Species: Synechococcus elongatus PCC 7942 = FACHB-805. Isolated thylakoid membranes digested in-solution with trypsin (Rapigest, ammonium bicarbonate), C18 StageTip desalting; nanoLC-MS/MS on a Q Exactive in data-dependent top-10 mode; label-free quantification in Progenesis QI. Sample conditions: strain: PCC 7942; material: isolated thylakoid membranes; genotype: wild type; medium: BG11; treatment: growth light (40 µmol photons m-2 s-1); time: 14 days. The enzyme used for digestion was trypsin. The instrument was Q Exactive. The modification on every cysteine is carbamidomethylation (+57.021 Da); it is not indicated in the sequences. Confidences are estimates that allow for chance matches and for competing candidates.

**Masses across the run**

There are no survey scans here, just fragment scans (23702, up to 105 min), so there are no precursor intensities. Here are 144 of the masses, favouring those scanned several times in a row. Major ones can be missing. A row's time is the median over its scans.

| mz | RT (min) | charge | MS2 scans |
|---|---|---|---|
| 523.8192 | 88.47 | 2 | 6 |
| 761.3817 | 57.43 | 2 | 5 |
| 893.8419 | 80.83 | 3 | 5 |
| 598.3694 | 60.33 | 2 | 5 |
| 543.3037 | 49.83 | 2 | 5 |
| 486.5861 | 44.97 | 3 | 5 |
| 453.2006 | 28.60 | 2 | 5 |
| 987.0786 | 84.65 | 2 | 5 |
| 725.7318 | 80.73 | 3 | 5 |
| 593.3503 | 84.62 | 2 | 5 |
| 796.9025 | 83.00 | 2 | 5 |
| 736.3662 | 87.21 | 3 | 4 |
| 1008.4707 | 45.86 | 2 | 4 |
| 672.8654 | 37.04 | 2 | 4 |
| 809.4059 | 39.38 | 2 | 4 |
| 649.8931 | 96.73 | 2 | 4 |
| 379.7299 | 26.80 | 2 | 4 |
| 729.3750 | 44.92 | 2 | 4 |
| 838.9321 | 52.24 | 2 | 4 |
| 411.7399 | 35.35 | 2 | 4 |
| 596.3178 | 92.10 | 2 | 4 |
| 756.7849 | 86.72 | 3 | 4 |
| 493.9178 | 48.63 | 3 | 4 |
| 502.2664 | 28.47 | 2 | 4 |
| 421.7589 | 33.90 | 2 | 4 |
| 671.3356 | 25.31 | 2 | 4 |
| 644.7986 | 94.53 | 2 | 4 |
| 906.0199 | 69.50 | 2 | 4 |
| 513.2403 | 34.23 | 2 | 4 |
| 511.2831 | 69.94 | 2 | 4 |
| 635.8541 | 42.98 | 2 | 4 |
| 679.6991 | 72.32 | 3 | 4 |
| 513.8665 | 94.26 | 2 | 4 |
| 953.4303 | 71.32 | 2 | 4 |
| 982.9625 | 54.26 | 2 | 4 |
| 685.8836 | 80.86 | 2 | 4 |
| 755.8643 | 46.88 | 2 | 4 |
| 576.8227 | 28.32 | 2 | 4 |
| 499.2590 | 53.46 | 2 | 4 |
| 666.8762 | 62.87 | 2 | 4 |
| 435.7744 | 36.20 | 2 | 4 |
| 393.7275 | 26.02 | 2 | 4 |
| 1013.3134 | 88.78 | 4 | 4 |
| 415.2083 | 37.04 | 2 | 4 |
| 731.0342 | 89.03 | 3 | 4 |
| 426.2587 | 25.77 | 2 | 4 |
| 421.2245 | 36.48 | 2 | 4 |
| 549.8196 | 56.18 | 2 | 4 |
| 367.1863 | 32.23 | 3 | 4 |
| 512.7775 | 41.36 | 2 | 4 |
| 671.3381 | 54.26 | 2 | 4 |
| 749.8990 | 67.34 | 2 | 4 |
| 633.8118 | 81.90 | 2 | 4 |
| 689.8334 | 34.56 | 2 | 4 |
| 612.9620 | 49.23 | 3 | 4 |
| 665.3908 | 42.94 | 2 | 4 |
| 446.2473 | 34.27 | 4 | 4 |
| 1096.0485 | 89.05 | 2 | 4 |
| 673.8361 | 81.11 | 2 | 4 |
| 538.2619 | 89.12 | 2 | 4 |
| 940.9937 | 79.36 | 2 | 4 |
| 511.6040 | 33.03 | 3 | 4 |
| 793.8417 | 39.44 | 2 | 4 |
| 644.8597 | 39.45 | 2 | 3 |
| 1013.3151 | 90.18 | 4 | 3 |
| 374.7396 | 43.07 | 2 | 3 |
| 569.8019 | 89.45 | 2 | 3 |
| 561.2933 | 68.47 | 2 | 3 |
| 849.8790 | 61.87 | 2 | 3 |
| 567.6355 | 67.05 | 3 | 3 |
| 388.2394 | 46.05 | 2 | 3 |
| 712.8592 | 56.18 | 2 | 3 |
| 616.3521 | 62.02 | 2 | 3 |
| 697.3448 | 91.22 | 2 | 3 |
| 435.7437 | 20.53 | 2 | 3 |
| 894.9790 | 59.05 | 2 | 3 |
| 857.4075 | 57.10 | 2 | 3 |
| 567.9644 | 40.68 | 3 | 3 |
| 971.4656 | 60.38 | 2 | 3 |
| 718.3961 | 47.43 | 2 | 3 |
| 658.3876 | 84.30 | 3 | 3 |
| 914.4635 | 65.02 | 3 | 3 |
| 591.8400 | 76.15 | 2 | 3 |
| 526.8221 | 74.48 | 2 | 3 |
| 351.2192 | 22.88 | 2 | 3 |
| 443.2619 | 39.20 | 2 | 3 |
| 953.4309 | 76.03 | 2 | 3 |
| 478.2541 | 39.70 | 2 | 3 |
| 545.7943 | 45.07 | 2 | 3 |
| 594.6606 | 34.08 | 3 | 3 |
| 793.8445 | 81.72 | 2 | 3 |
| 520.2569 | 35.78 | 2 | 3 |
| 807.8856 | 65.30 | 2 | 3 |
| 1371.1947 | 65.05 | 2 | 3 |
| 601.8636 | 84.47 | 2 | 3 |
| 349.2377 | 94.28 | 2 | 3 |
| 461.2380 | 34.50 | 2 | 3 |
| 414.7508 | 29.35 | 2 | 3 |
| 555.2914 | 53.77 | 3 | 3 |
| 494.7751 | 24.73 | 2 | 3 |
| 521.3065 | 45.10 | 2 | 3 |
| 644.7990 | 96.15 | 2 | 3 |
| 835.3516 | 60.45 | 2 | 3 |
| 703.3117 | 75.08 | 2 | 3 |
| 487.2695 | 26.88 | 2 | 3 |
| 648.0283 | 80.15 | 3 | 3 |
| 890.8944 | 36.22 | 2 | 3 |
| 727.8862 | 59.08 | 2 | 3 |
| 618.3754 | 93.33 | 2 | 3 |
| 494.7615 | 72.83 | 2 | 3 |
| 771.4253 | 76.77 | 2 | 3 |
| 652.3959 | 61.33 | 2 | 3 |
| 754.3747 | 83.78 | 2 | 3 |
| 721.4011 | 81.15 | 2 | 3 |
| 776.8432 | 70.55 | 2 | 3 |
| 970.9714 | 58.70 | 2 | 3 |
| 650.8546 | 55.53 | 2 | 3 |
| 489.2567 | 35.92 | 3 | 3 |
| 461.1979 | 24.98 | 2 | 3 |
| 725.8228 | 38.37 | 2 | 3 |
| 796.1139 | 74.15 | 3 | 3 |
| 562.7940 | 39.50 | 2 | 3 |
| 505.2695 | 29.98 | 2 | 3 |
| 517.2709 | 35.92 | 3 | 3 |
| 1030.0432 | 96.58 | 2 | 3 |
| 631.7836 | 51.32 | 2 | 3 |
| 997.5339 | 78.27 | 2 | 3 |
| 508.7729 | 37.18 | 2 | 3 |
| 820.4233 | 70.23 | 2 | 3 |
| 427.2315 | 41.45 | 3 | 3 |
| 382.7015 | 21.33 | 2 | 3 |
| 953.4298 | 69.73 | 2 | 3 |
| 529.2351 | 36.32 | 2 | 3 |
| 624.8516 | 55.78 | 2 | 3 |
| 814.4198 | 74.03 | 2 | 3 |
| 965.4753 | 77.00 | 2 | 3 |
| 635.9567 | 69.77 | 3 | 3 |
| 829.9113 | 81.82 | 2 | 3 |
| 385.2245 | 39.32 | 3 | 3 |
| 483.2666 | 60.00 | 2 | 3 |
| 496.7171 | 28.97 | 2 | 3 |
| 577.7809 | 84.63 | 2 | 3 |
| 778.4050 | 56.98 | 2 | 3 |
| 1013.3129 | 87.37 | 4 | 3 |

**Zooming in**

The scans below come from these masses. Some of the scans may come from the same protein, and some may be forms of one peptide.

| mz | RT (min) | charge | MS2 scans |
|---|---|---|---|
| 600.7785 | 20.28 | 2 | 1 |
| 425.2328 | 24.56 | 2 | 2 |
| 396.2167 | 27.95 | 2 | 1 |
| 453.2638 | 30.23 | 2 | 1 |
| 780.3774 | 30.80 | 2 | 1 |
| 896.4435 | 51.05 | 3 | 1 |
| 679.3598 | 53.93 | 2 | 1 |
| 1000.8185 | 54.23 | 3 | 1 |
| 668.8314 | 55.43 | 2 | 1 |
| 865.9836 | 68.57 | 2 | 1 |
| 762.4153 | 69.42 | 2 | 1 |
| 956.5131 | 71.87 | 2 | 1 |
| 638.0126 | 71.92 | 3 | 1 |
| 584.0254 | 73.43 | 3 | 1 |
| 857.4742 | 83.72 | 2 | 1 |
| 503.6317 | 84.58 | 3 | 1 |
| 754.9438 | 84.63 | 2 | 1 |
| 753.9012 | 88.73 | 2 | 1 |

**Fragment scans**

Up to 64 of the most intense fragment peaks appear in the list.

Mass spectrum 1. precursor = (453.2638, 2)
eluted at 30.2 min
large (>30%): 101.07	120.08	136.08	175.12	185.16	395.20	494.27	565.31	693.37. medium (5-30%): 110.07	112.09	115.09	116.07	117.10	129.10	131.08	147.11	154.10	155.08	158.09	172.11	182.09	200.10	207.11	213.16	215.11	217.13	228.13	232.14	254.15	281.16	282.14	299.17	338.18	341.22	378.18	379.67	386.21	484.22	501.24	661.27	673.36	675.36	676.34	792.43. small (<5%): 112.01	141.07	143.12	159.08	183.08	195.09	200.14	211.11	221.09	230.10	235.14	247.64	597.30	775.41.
Suggested sequence: LVQAVYGR (99%)
Protein: Peptidase M50 domain-containing protein (Synpcc7942_2576, Q31K13)
Fragment ions:
ion	m/z
y1	175.12
y2	232.14
y3	395.20
y4	494.27
y4^2	247.64
y5	565.31
y6	693.37
y7	792.43
b2	213.16
b3	341.22
y1-NH3	158.09
y2-NH3	215.11
y3-NH3	378.18
y6-NH3	676.34
y7-NH3	775.41
a2	185.16
int. QA-CO	172.11
int. QA	200.10
int. VQ-CO	200.14
int. YG	221.09
int. VQ	228.13
int. VQA	299.17
imm Q	101.07
imm R-NH3	112.09
imm Y	136.08

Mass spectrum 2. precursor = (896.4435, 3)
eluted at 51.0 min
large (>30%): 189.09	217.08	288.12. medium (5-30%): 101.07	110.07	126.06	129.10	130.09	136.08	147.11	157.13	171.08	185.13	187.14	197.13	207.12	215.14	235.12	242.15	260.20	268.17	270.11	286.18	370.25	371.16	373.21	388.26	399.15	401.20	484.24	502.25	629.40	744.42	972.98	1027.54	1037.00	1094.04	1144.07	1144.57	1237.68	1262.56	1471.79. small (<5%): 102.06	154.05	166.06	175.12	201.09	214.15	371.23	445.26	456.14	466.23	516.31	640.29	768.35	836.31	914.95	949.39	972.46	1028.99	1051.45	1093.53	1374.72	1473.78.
Suggested sequence: SEALTLEDDNQPHPLPADDLQQIK (99%)
Protein: Peptidase M50 domain-containing protein (Synpcc7942_2576, Q31K13)
Fragment ions:
ion	m/z
y1	147.11
y2	260.20
y3	388.26
y4	516.31
y5	629.40
y6	744.42
y9	1027.54
y11	1237.68
y13	1471.79
y18^2	1037.00
y20^2	1144.07
b2	217.08
b3	288.12
b4	401.20
b5	502.25
y1-H2O	129.10
y1-NH3	130.09
y3-H2O	370.25
y3-NH3	371.23
b3-H2O	270.11
b5-H2O	484.24
a2	189.09
a4	373.21
int. AL-CO	157.13
int. AL	185.13
int. LT-CO	187.14
int. LT-H2O	197.13
int. EA	201.09
int. PH-CO	207.12
int. LQ-CO	214.15
int. LT	215.14
int. PH	235.12
int. LQ	242.15
int. ALT-H2O	268.17
int. ALT	286.18
int. PADD	399.15
int. PHPL	445.26
int. PADDLQ	640.29
imm Q	101.07
imm E	102.06
imm H	110.07
y20^2 M+1	1144.57

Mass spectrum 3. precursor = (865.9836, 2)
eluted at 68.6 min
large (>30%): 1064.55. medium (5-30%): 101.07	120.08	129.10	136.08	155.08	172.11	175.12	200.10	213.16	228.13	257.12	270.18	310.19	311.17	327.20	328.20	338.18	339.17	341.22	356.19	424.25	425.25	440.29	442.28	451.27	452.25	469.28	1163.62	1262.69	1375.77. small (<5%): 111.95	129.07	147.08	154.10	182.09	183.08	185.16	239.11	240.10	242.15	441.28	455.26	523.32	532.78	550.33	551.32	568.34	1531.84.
Suggested sequence: QAGVIVVPGSSFFPGLR (99%)
Protein: Aminotransferase (Synpcc7942_2258, Q31KY1)
Fragment ions:
ion	m/z
y1	175.12
y4	442.28
y10	1064.55
y10^2	532.78
y11	1163.62
y12	1262.69
y13	1375.77
b2	200.10
b3	257.12
b4	356.19
b5	469.28
b6	568.34
y3-NH3	328.20
y4-NH3	425.25
b2-H2O	182.09
b2-NH3	183.08
b3-H2O	239.11
b3-NH3	240.10
b4-H2O	338.18
b4-NH3	339.17
b5-H2O	451.27
b5-NH3	452.25
b6-H2O	550.33
b6-NH3	551.32
a1	101.07
a2	172.11
a5	441.28
int. AG	129.07
int. PG	155.08
int. VI-CO	185.16
int. VI	213.16
int. AGV	228.13
int. GVI	270.18
int. AGVI	341.22
imm F	120.08

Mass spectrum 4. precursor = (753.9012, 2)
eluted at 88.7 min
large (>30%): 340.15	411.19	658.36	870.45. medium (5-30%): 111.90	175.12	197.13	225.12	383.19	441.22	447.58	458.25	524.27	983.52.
Suggested sequence: (-17.03)-QLDALLPDSLPWR (99%)
Protein: Aminotransferase (Synpcc7942_2258, Q31KY1)
Fragment ions:
ion	m/z
y1	175.12
y3	458.25
y5	658.36
y7	870.45
y8	983.52
b2	225.12
b3	340.15
b4	411.19
b5	524.27
y3-NH3	441.22
a2	197.13
a4	383.19

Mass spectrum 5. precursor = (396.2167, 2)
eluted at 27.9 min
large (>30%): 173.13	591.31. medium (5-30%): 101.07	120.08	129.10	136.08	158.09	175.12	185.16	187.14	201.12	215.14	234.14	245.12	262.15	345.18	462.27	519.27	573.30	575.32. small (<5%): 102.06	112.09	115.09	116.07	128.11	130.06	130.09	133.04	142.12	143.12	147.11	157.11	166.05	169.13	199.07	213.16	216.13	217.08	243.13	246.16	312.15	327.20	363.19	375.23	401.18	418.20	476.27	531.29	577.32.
Suggested sequence: SLESLSR (98%)
Protein: Aminotransferase (Synpcc7942_2258, Q31KY1)
Fragment ions:
ion	m/z
y1	175.12
y2	262.15
y3	375.23
y4	462.27
y5	591.31
b2	201.12
y1-H2O	157.11
y1-NH3	158.09
y2-NH3	245.12
y5-H2O	573.30
b3-H2O	312.15
a2	173.13
int. ES-H2O	199.07
int. LE-CO	215.14
int. ES	217.08
int. LE	243.13
imm E	102.06
imm R-NH3	112.09

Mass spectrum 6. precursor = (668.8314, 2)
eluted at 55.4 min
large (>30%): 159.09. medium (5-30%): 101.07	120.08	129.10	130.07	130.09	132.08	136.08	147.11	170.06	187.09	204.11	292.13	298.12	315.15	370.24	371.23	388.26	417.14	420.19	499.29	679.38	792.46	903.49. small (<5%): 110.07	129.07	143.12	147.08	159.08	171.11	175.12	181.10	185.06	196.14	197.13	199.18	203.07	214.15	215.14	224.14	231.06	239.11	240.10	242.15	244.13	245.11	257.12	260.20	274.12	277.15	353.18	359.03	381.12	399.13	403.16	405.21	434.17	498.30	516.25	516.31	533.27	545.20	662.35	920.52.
Suggested sequence: DDWQIYQQLK (99%)
Protein: Aminotransferase (Synpcc7942_2258, Q31KY1)
Fragment ions:
ion	m/z
y1	147.11
y2	260.20
y3	388.26
y4	516.31
y5	679.38
y6	792.46
y7	920.52
b2	231.06
b3	417.14
b4	545.20
y1-H2O	129.10
y1-NH3	130.09
y3-H2O	370.24
y3-NH3	371.23
y4-H2O	498.30
y4-NH3	499.29
y5-NH3	662.35
y7-NH3	903.49
b3-H2O	399.13
a2	203.07
int. QI-CO	214.15
int. QI	242.15
int. QQ	257.12
int. IY	277.15
int. YQ	292.13
int. WQ	315.15
int. QIY	405.21
int. YQQ	420.19
int. QIYQ	533.27
imm Q	101.07
imm Y	136.08
imm W	159.09

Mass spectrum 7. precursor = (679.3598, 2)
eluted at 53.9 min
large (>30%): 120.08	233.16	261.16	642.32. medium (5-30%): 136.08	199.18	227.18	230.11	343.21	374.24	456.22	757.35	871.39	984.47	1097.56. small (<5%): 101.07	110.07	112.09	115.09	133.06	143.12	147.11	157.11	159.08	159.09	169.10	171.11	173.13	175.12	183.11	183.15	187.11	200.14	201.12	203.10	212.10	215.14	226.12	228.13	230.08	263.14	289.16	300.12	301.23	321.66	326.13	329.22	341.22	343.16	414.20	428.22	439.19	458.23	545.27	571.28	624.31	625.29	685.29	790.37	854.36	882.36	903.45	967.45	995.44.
Suggested sequence: LFLINDPSDRPA (99%)
Protein: Peptidase M50 domain-containing protein (Synpcc7942_2576, Q31K13)
Fragment ions:
ion	m/z
y2	187.11
y3	343.21
y4	458.23
y5	545.27
y6	642.32
y6^2	321.66
y7	757.35
y8	871.39
y9	984.47
y10	1097.56
b2	261.16
b3	374.24
y2-H2O	169.10
y6-H2O	624.31
y6-NH3	625.29
y8-NH3	854.36
y9-NH3	967.45
a2	233.16
int. LI-CO	199.18
int. IN-CO	200.14
int. LI	227.18
int. IN	228.13
int. ND	230.08
int. DPS	300.12
int. LIN	341.22
int. IND	343.16
int. PSDR	456.22
imm R-NH3	112.09
imm F	120.08

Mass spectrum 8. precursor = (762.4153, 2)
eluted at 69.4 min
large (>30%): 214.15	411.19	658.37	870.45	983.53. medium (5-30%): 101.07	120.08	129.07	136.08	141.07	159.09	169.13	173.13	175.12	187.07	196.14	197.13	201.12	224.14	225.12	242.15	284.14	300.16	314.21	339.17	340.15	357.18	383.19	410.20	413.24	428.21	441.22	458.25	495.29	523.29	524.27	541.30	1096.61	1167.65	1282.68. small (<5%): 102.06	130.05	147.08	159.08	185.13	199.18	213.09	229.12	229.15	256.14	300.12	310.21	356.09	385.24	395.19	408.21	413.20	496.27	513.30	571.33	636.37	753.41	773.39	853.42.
Compared with scan 4, this peptide measures about 17.03 Da heavier. Recurring here: scan 4's y1, y3, y5, y7 and y8. Moved by the same mass: scan 4's b2 to 242.15, b3 to 357.18, b4 to 428.21, b5 to 541.30.
Suggested sequence: QLDALLPDSLPWR (99%)
Protein: Aminotransferase (Synpcc7942_2258, Q31KY1)
Fragment ions:
ion	m/z
y1	175.12
y3	458.25
y4	571.33
y5	658.37
y6	773.39
y7	870.45
y8	983.53
y9	1096.61
y10	1167.65
y11	1282.68
b2	242.15
b3	357.18
b4	428.21
b5	541.30
y3-NH3	441.22
y7-NH3	853.42
b2-H2O	224.14
b2-NH3	225.12
b3-H2O	339.17
b3-NH3	340.15
b4-H2O	410.20
b4-NH3	411.19
b5-H2O	523.29
b5-NH3	524.27
b6-H2O	636.37
a1	101.07
a2	214.15
a5	513.30
parent-H2O^2	753.41
int. DA-CO	159.08
int. SL-CO	173.13
int. AL	185.13
int. DA	187.07
int. SL	201.12
int. PD	213.09
int. LD	229.12
int. PW-CO	256.14
int. PW	284.14
int. PDS	300.12
int. LDA	300.16
int. LPDS	413.20
int. LDAL	413.24
imm W	159.09

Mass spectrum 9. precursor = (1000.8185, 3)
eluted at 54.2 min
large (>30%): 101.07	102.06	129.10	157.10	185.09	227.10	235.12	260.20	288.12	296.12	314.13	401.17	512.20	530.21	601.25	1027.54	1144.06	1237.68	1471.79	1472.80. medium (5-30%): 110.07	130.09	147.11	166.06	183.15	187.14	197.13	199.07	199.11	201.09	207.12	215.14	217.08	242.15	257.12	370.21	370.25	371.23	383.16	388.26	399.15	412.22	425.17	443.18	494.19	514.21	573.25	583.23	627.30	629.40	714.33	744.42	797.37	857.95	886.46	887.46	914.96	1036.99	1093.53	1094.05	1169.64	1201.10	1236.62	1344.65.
Compared with scan 2, this peptide measures about 313.12 Da heavier. Recurring here: scan 2's y3, y5, y6, y9, y11, y13, y18^2 and y20^2. Moved by the same mass: scan 2's b2 to 530.21 (b5 here), b3 to 601.25 (b6 here), b4 to 714.33 (b7 here).
Suggested sequence: SPESEALTLEDDNQPHPLPADDLQQIK (99%)
Protein: Peptidase M50 domain-containing protein (Synpcc7942_2576, Q31K13)
Fragment ions:
ion	m/z
y1	147.11
y2	260.20
y3	388.26
y5	629.40
y6	744.42
y9	1027.54
y11	1237.68
y13	1471.79
y16^2	914.96
y18^2	1036.99
y19^2	1093.53
y20^2	1144.06
b2	185.09
b3	314.13
b4	401.17
b5	530.21
b6	601.25
b7	714.33
y1-H2O	129.10
y1-NH3	130.09
y3-H2O	370.25
y3-NH3	371.23
b3-H2O	296.12
b4-H2O	383.16
b5-H2O	512.20
b6-H2O	583.23
b8-H2O	797.37
a2	157.10
a6	573.25
int. LT-CO	187.14
int. LT-H2O	197.13
int. ES-H2O	199.07
int. PE-CO	199.11
int. EA	201.09
int. PH-CO	207.12
int. LT	215.14
int. ES	217.08
int. PE	227.10
int. PH	235.12
int. LQ	242.15
int. QQ	257.12
int. SEA	288.12
int. LQQ	370.21
int. PADD	399.15
int. PESE	443.18
int. PESEA	514.21
int. PESEAL	627.30
imm Q	101.07
imm E	102.06
imm H	110.07
y13 M+1	1472.80

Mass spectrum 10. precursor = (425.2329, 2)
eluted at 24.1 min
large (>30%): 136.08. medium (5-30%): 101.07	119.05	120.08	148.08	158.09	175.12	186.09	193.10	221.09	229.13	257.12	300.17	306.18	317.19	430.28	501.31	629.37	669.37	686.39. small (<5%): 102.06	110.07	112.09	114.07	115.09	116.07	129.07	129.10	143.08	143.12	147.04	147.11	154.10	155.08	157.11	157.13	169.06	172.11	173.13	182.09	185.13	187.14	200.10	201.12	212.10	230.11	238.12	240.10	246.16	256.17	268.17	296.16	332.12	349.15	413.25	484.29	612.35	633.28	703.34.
Suggested sequence: YGQAIAAR (99%)
Protein: Aminotransferase (Synpcc7942_2258, Q31KY1)
Fragment ions:
ion	m/z
y1	175.12
y2	246.16
y3	317.19
y4	430.28
y5	501.31
y6	629.37
y7	686.39
b2	221.09
b3	349.15
y1-H2O	157.11
y1-NH3	158.09
y2-NH3	229.13
y3-NH3	300.17
y4-NH3	413.25
y5-NH3	484.29
y6-NH3	612.35
y7-NH3	669.37
b3-NH3	332.12
a2	193.10
int. AA-CO	115.09
int. AA	143.08
int. AI-CO	157.13
int. QA-CO	172.11
int. AI	185.13
int. GQ	186.09
int. QA	200.10
int. AIA	256.17
int. GQA	257.12
imm Q	101.07
imm R-NH3	112.09
imm Y	136.08

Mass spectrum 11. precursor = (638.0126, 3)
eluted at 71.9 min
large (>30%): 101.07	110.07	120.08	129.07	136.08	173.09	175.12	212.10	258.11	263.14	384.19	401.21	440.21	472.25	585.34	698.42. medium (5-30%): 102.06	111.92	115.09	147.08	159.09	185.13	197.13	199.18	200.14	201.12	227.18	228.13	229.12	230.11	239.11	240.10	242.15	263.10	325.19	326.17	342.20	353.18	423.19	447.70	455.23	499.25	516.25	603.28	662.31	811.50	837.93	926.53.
Suggested sequence: GAEQLYPNLDILLAPER (99%)
Protein: Peptidase M50 domain-containing protein (Synpcc7942_2576, Q31K13)
Fragment ions:
ion	m/z
y1	175.12
y3	401.21
y4	472.25
y5	585.34
y6	698.42
y7	811.50
y8	926.53
b2	129.07
b3	258.11
b5	499.25
b6	662.31
y3-NH3	384.19
y4-NH3	455.23
b3-H2O	240.10
a2	101.07
a3	230.11
int. LA	185.13
int. IL-CO	199.18
int. NL-CO	200.14
int. LD-CO	201.12
int. PN	212.10
int. IL	227.18
int. NL	228.13
int. LD	229.12
int. QL	242.15
int. PNL	325.19
int. LDI	342.20
int. PNLD	440.21
imm E	102.06
imm Y	136.08

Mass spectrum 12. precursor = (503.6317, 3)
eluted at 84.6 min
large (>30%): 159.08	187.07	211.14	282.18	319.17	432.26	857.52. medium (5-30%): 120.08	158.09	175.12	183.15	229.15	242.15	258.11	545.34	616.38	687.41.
Suggested sequence: DAAPLAIGLAALLGSR (99%)
Protein: Peptidase M50 domain-containing protein (Synpcc7942_2576, Q31K13)
Fragment ions:
ion	m/z
y1	175.12
y3	319.17
y4	432.26
y5	545.34
y6	616.38
y7	687.41
y9	857.52
b2	187.07
b3	258.11
y1-NH3	158.09
a2	159.08
int. PL-CO	183.15
int. PL	211.14
int. AIG	242.15
int. APL	282.18

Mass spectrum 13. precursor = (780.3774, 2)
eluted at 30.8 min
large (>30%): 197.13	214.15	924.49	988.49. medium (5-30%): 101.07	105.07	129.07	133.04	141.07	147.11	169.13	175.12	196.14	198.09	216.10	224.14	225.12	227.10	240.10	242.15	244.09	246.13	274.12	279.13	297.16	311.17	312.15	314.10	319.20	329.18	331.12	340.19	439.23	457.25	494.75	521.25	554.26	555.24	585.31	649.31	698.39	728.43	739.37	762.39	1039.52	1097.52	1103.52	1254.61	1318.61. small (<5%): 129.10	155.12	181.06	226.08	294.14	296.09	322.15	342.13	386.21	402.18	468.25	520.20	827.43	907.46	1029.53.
Suggested sequence: QLSQDPEIQAQM(+15.99)R (99%)
Protein: Peptidase M50 domain-containing protein (Synpcc7942_2576, Q31K13)
Fragment ions:
ion	m/z
y1	175.12
y2	322.15
y4	521.25
y5	649.31
y6	762.39
y8	988.49
y8^2	494.75
y9	1103.52
y11	1318.61
b2	242.15
b3	329.18
y3-CH4SO	386.21
y4-CH4SO	457.25
y5-CH4SO	585.31
y6-CH4SO	698.39
y7-CH4SO	827.43
y8-CH4SO	924.49
y9-CH4SO	1039.52
y11-CH4SO	1254.61
b2-H2O	224.14
b2-NH3	225.12
b3-H2O	311.17
b3-NH3	312.15
b4-H2O	439.23
b5-H2O	554.26
b5-NH3	555.24
a1	101.07
a2	214.15
int. SQD	331.12
int. PEI	340.19
int. DPE	342.13
int. PEIQ	468.25

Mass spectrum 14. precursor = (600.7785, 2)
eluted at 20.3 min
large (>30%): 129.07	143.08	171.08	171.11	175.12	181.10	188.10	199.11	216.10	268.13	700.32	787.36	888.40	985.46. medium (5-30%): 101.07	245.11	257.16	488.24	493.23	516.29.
Suggested sequence: NTPTSPDRSPE (99%)
Protein: Peptidase M50 domain-containing protein (Synpcc7942_2576, Q31K13)
Fragment ions:
ion	m/z
y2	245.11
y4	488.24
y6	700.32
y7	787.36
y8	888.40
y9	985.46
y9^2	493.23
b2	216.10
a2	188.10
int. TP-CO	171.11
int. TP-H2O	181.10
int. TP	199.11

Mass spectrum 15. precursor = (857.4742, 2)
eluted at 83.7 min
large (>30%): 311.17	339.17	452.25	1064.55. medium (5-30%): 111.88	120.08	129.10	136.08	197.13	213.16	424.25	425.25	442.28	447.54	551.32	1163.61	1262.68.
Compared with scan 3, the neutral mass is about 17.02 Da lighter. The peaks in common include scan 3's y4, y10, y11 and y12. Shifted by that mass: that scan's b4 to 339.17, b5 to 452.25, b6 to 551.32.
Suggested sequence: (-17.03)-QAGVIVVPGSSFFPGLR (90%)
Protein: Aminotransferase (Synpcc7942_2258, Q31KY1)
Fragment ions:
ion	m/z
y4	442.28
y10	1064.55
y11	1163.61
y12	1262.68
b4	339.17
b5	452.25
b6	551.32
y4-NH3	425.25
a4	311.17
a5	424.25
int. VP	197.13
int. VI	213.16
imm F	120.08

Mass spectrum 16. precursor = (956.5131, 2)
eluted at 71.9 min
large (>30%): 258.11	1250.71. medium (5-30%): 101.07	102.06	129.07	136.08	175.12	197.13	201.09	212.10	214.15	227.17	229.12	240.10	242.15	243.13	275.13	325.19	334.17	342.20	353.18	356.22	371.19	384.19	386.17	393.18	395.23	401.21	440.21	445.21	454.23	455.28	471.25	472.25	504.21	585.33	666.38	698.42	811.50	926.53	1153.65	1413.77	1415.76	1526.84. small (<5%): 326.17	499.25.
The same neutral mass as scan 11, at another charge and at about the same time. Recurring here: that scan's b5, y1, y3, y4, y5, y6, y7 and y8.
Suggested sequence: GAEQLYPNLDILLAPER (99%)
Protein: Peptidase M50 domain-containing protein (Synpcc7942_2576, Q31K13)
Fragment ions:
ion	m/z
y1	175.12
y3	401.21
y4	472.25
y5	585.33
y6	698.42
y7	811.50
y8	926.53
y10	1153.65
y11	1250.71
y12	1413.77
b2	129.07
b3	258.11
b4	386.17
b5	499.25
y3-NH3	384.19
b3-H2O	240.10
a2	101.07
a5	471.25
int. AE	201.09
int. PN	212.10
int. QL-CO	214.15
int. IL	227.17
int. LD	229.12
int. QL	242.15
int. PNL	325.19
int. LDI	342.20
int. EQL-H2O	353.18
int. EQL	371.19
int. PNLD	440.21
int. LDIL	455.28
int. PNLDIL	666.38
imm E	102.06
imm Y	136.08

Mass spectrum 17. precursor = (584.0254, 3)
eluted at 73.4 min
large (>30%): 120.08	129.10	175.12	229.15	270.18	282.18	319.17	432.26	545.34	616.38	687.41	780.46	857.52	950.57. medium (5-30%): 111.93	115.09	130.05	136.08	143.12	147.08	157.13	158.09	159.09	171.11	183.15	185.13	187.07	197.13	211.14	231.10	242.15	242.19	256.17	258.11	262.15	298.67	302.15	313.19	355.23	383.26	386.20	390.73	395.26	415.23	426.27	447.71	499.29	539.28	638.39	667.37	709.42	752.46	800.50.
Against scan 12, this peptide measures about 241.18 Da heavier. Shared peaks include scan 12's y1, y3, y4, y5, y6, y7 and y9. Moved by the same mass: that scan's b3 to 499.29 (b5 here).
Suggested sequence: LKDAAPLAIGLAALLGSR (99%)
Protein: Peptidase M50 domain-containing protein (Synpcc7942_2576, Q31K13)
Fragment ions:
ion	m/z
y1	175.12
y2	262.15
y3	319.17
y4	432.26
y5	545.34
y6	616.38
y7	687.41
y8	800.50
y9	857.52
b2	242.19
b5	499.29
b6^2	298.67
b7	709.42
b8	780.46
b8^2	390.73
b10	950.57
y1-NH3	158.09
y3-NH3	302.15
y4-NH3	415.23
a8	752.46
int. IG-CO	143.12
int. LA-CO	157.13
int. IG	171.11
int. PL-CO	183.15
int. LA	185.13
int. DA	187.07
int. PL	211.14
int. AIG	242.15
int. LAA	256.17
int. DAA	258.11
int. APL	282.18
int. GLAA	313.19
int. LAIG	355.23
int. KDAA	386.20
int. PLAI	395.26

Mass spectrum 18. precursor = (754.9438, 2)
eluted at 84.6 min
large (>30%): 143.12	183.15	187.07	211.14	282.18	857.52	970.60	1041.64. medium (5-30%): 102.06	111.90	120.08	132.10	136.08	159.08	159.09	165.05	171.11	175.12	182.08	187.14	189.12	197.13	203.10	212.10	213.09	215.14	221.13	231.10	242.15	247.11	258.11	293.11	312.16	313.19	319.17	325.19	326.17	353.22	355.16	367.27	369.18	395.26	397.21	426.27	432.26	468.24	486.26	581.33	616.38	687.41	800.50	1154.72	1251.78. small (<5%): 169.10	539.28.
The same neutral mass as scan 12, in a different charge state and at about the same time. Recurring here: scan 12's b2, b3, y1, y3, y4, y6, y7 and y9.
Suggested sequence: DAAPLAIGLAALLGSR (99%)
Protein: Peptidase M50 domain-containing protein (Synpcc7942_2576, Q31K13)
Fragment ions:
ion	m/z
y1	175.12
y3	319.17
y4	432.26
y6	616.38
y7	687.41
y8	800.50
y9	857.52
y10	970.60
y11	1041.64
y12	1154.72
y13	1251.78
b2	187.07
b3	258.11
b4	355.16
b5	468.24
b6	539.28
a2	159.08
int. IG-CO	143.12
int. AP	169.10
int. IG	171.11
int. PL-CO	183.15
int. PL	211.14
int. AIG	242.15
int. APL	282.18
int. GLAA	313.19
int. AAPL	353.22
int. PLAI	395.26

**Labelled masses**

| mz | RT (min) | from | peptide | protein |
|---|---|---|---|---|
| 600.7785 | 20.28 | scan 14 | NTPTSPDRSPE | Peptidase M50 domain-containing protein (Q31K13) |
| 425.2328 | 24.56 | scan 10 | YGQAIAAR | Aminotransferase (Q31KY1) |
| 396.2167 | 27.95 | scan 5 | SLESLSR | Aminotransferase (Q31KY1) |
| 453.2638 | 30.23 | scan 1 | LVQAVYGR | Peptidase M50 domain-containing protein (Q31K13) |
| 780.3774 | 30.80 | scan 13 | QLSQDPEIQAQM(+15.99)R | Peptidase M50 domain-containing protein (Q31K13) |
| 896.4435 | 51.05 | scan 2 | SEALTLEDDNQPHPLPADDLQQIK | Peptidase M50 domain-containing protein (Q31K13) |
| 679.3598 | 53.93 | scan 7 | LFLINDPSDRPA | Peptidase M50 domain-containing protein (Q31K13) |
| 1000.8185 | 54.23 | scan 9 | SPESEALTLEDDNQPHPLPADDLQQIK | Peptidase M50 domain-containing protein (Q31K13) |
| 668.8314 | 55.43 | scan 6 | DDWQIYQQLK | Aminotransferase (Q31KY1) |
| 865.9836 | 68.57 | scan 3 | QAGVIVVPGSSFFPGLR | Aminotransferase (Q31KY1) |
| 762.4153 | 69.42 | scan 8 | QLDALLPDSLPWR | Aminotransferase (Q31KY1) |
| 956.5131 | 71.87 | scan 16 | GAEQLYPNLDILLAPER | Peptidase M50 domain-containing protein (Q31K13) |
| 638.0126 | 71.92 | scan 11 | GAEQLYPNLDILLAPER | Peptidase M50 domain-containing protein (Q31K13) |
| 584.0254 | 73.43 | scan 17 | LKDAAPLAIGLAALLGSR | Peptidase M50 domain-containing protein (Q31K13) |
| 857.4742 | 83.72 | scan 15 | (-17.03)-QAGVIVVPGSSFFPGLR | Aminotransferase (Q31KY1) |
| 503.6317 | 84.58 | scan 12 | DAAPLAIGLAALLGSR | Peptidase M50 domain-containing protein (Q31K13) |
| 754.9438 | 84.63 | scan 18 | DAAPLAIGLAALLGSR | Peptidase M50 domain-containing protein (Q31K13) |
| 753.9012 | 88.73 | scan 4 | (-17.03)-QLDALLPDSLPWR | Aminotransferase (Q31KY1) |

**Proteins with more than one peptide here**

- Scans 1, 2, 7, 9, 11, 12, 13, 14, 16, 17 and 18: 9 peptides of Peptidase M50 domain-containing protein (Synpcc7942_2576, Q31K13). These scans cover residues 85-97, 107-141, 192-203, 240-274 and 414-421 of its 504 residues.
- Scans 3, 4, 5, 6, 8, 10 and 15: 5 peptides of Aminotransferase (Synpcc7942_2258, Q31KY1). These scans cover residues 2-8, 290-297, 326-338 and 358-384 of its 427 residues.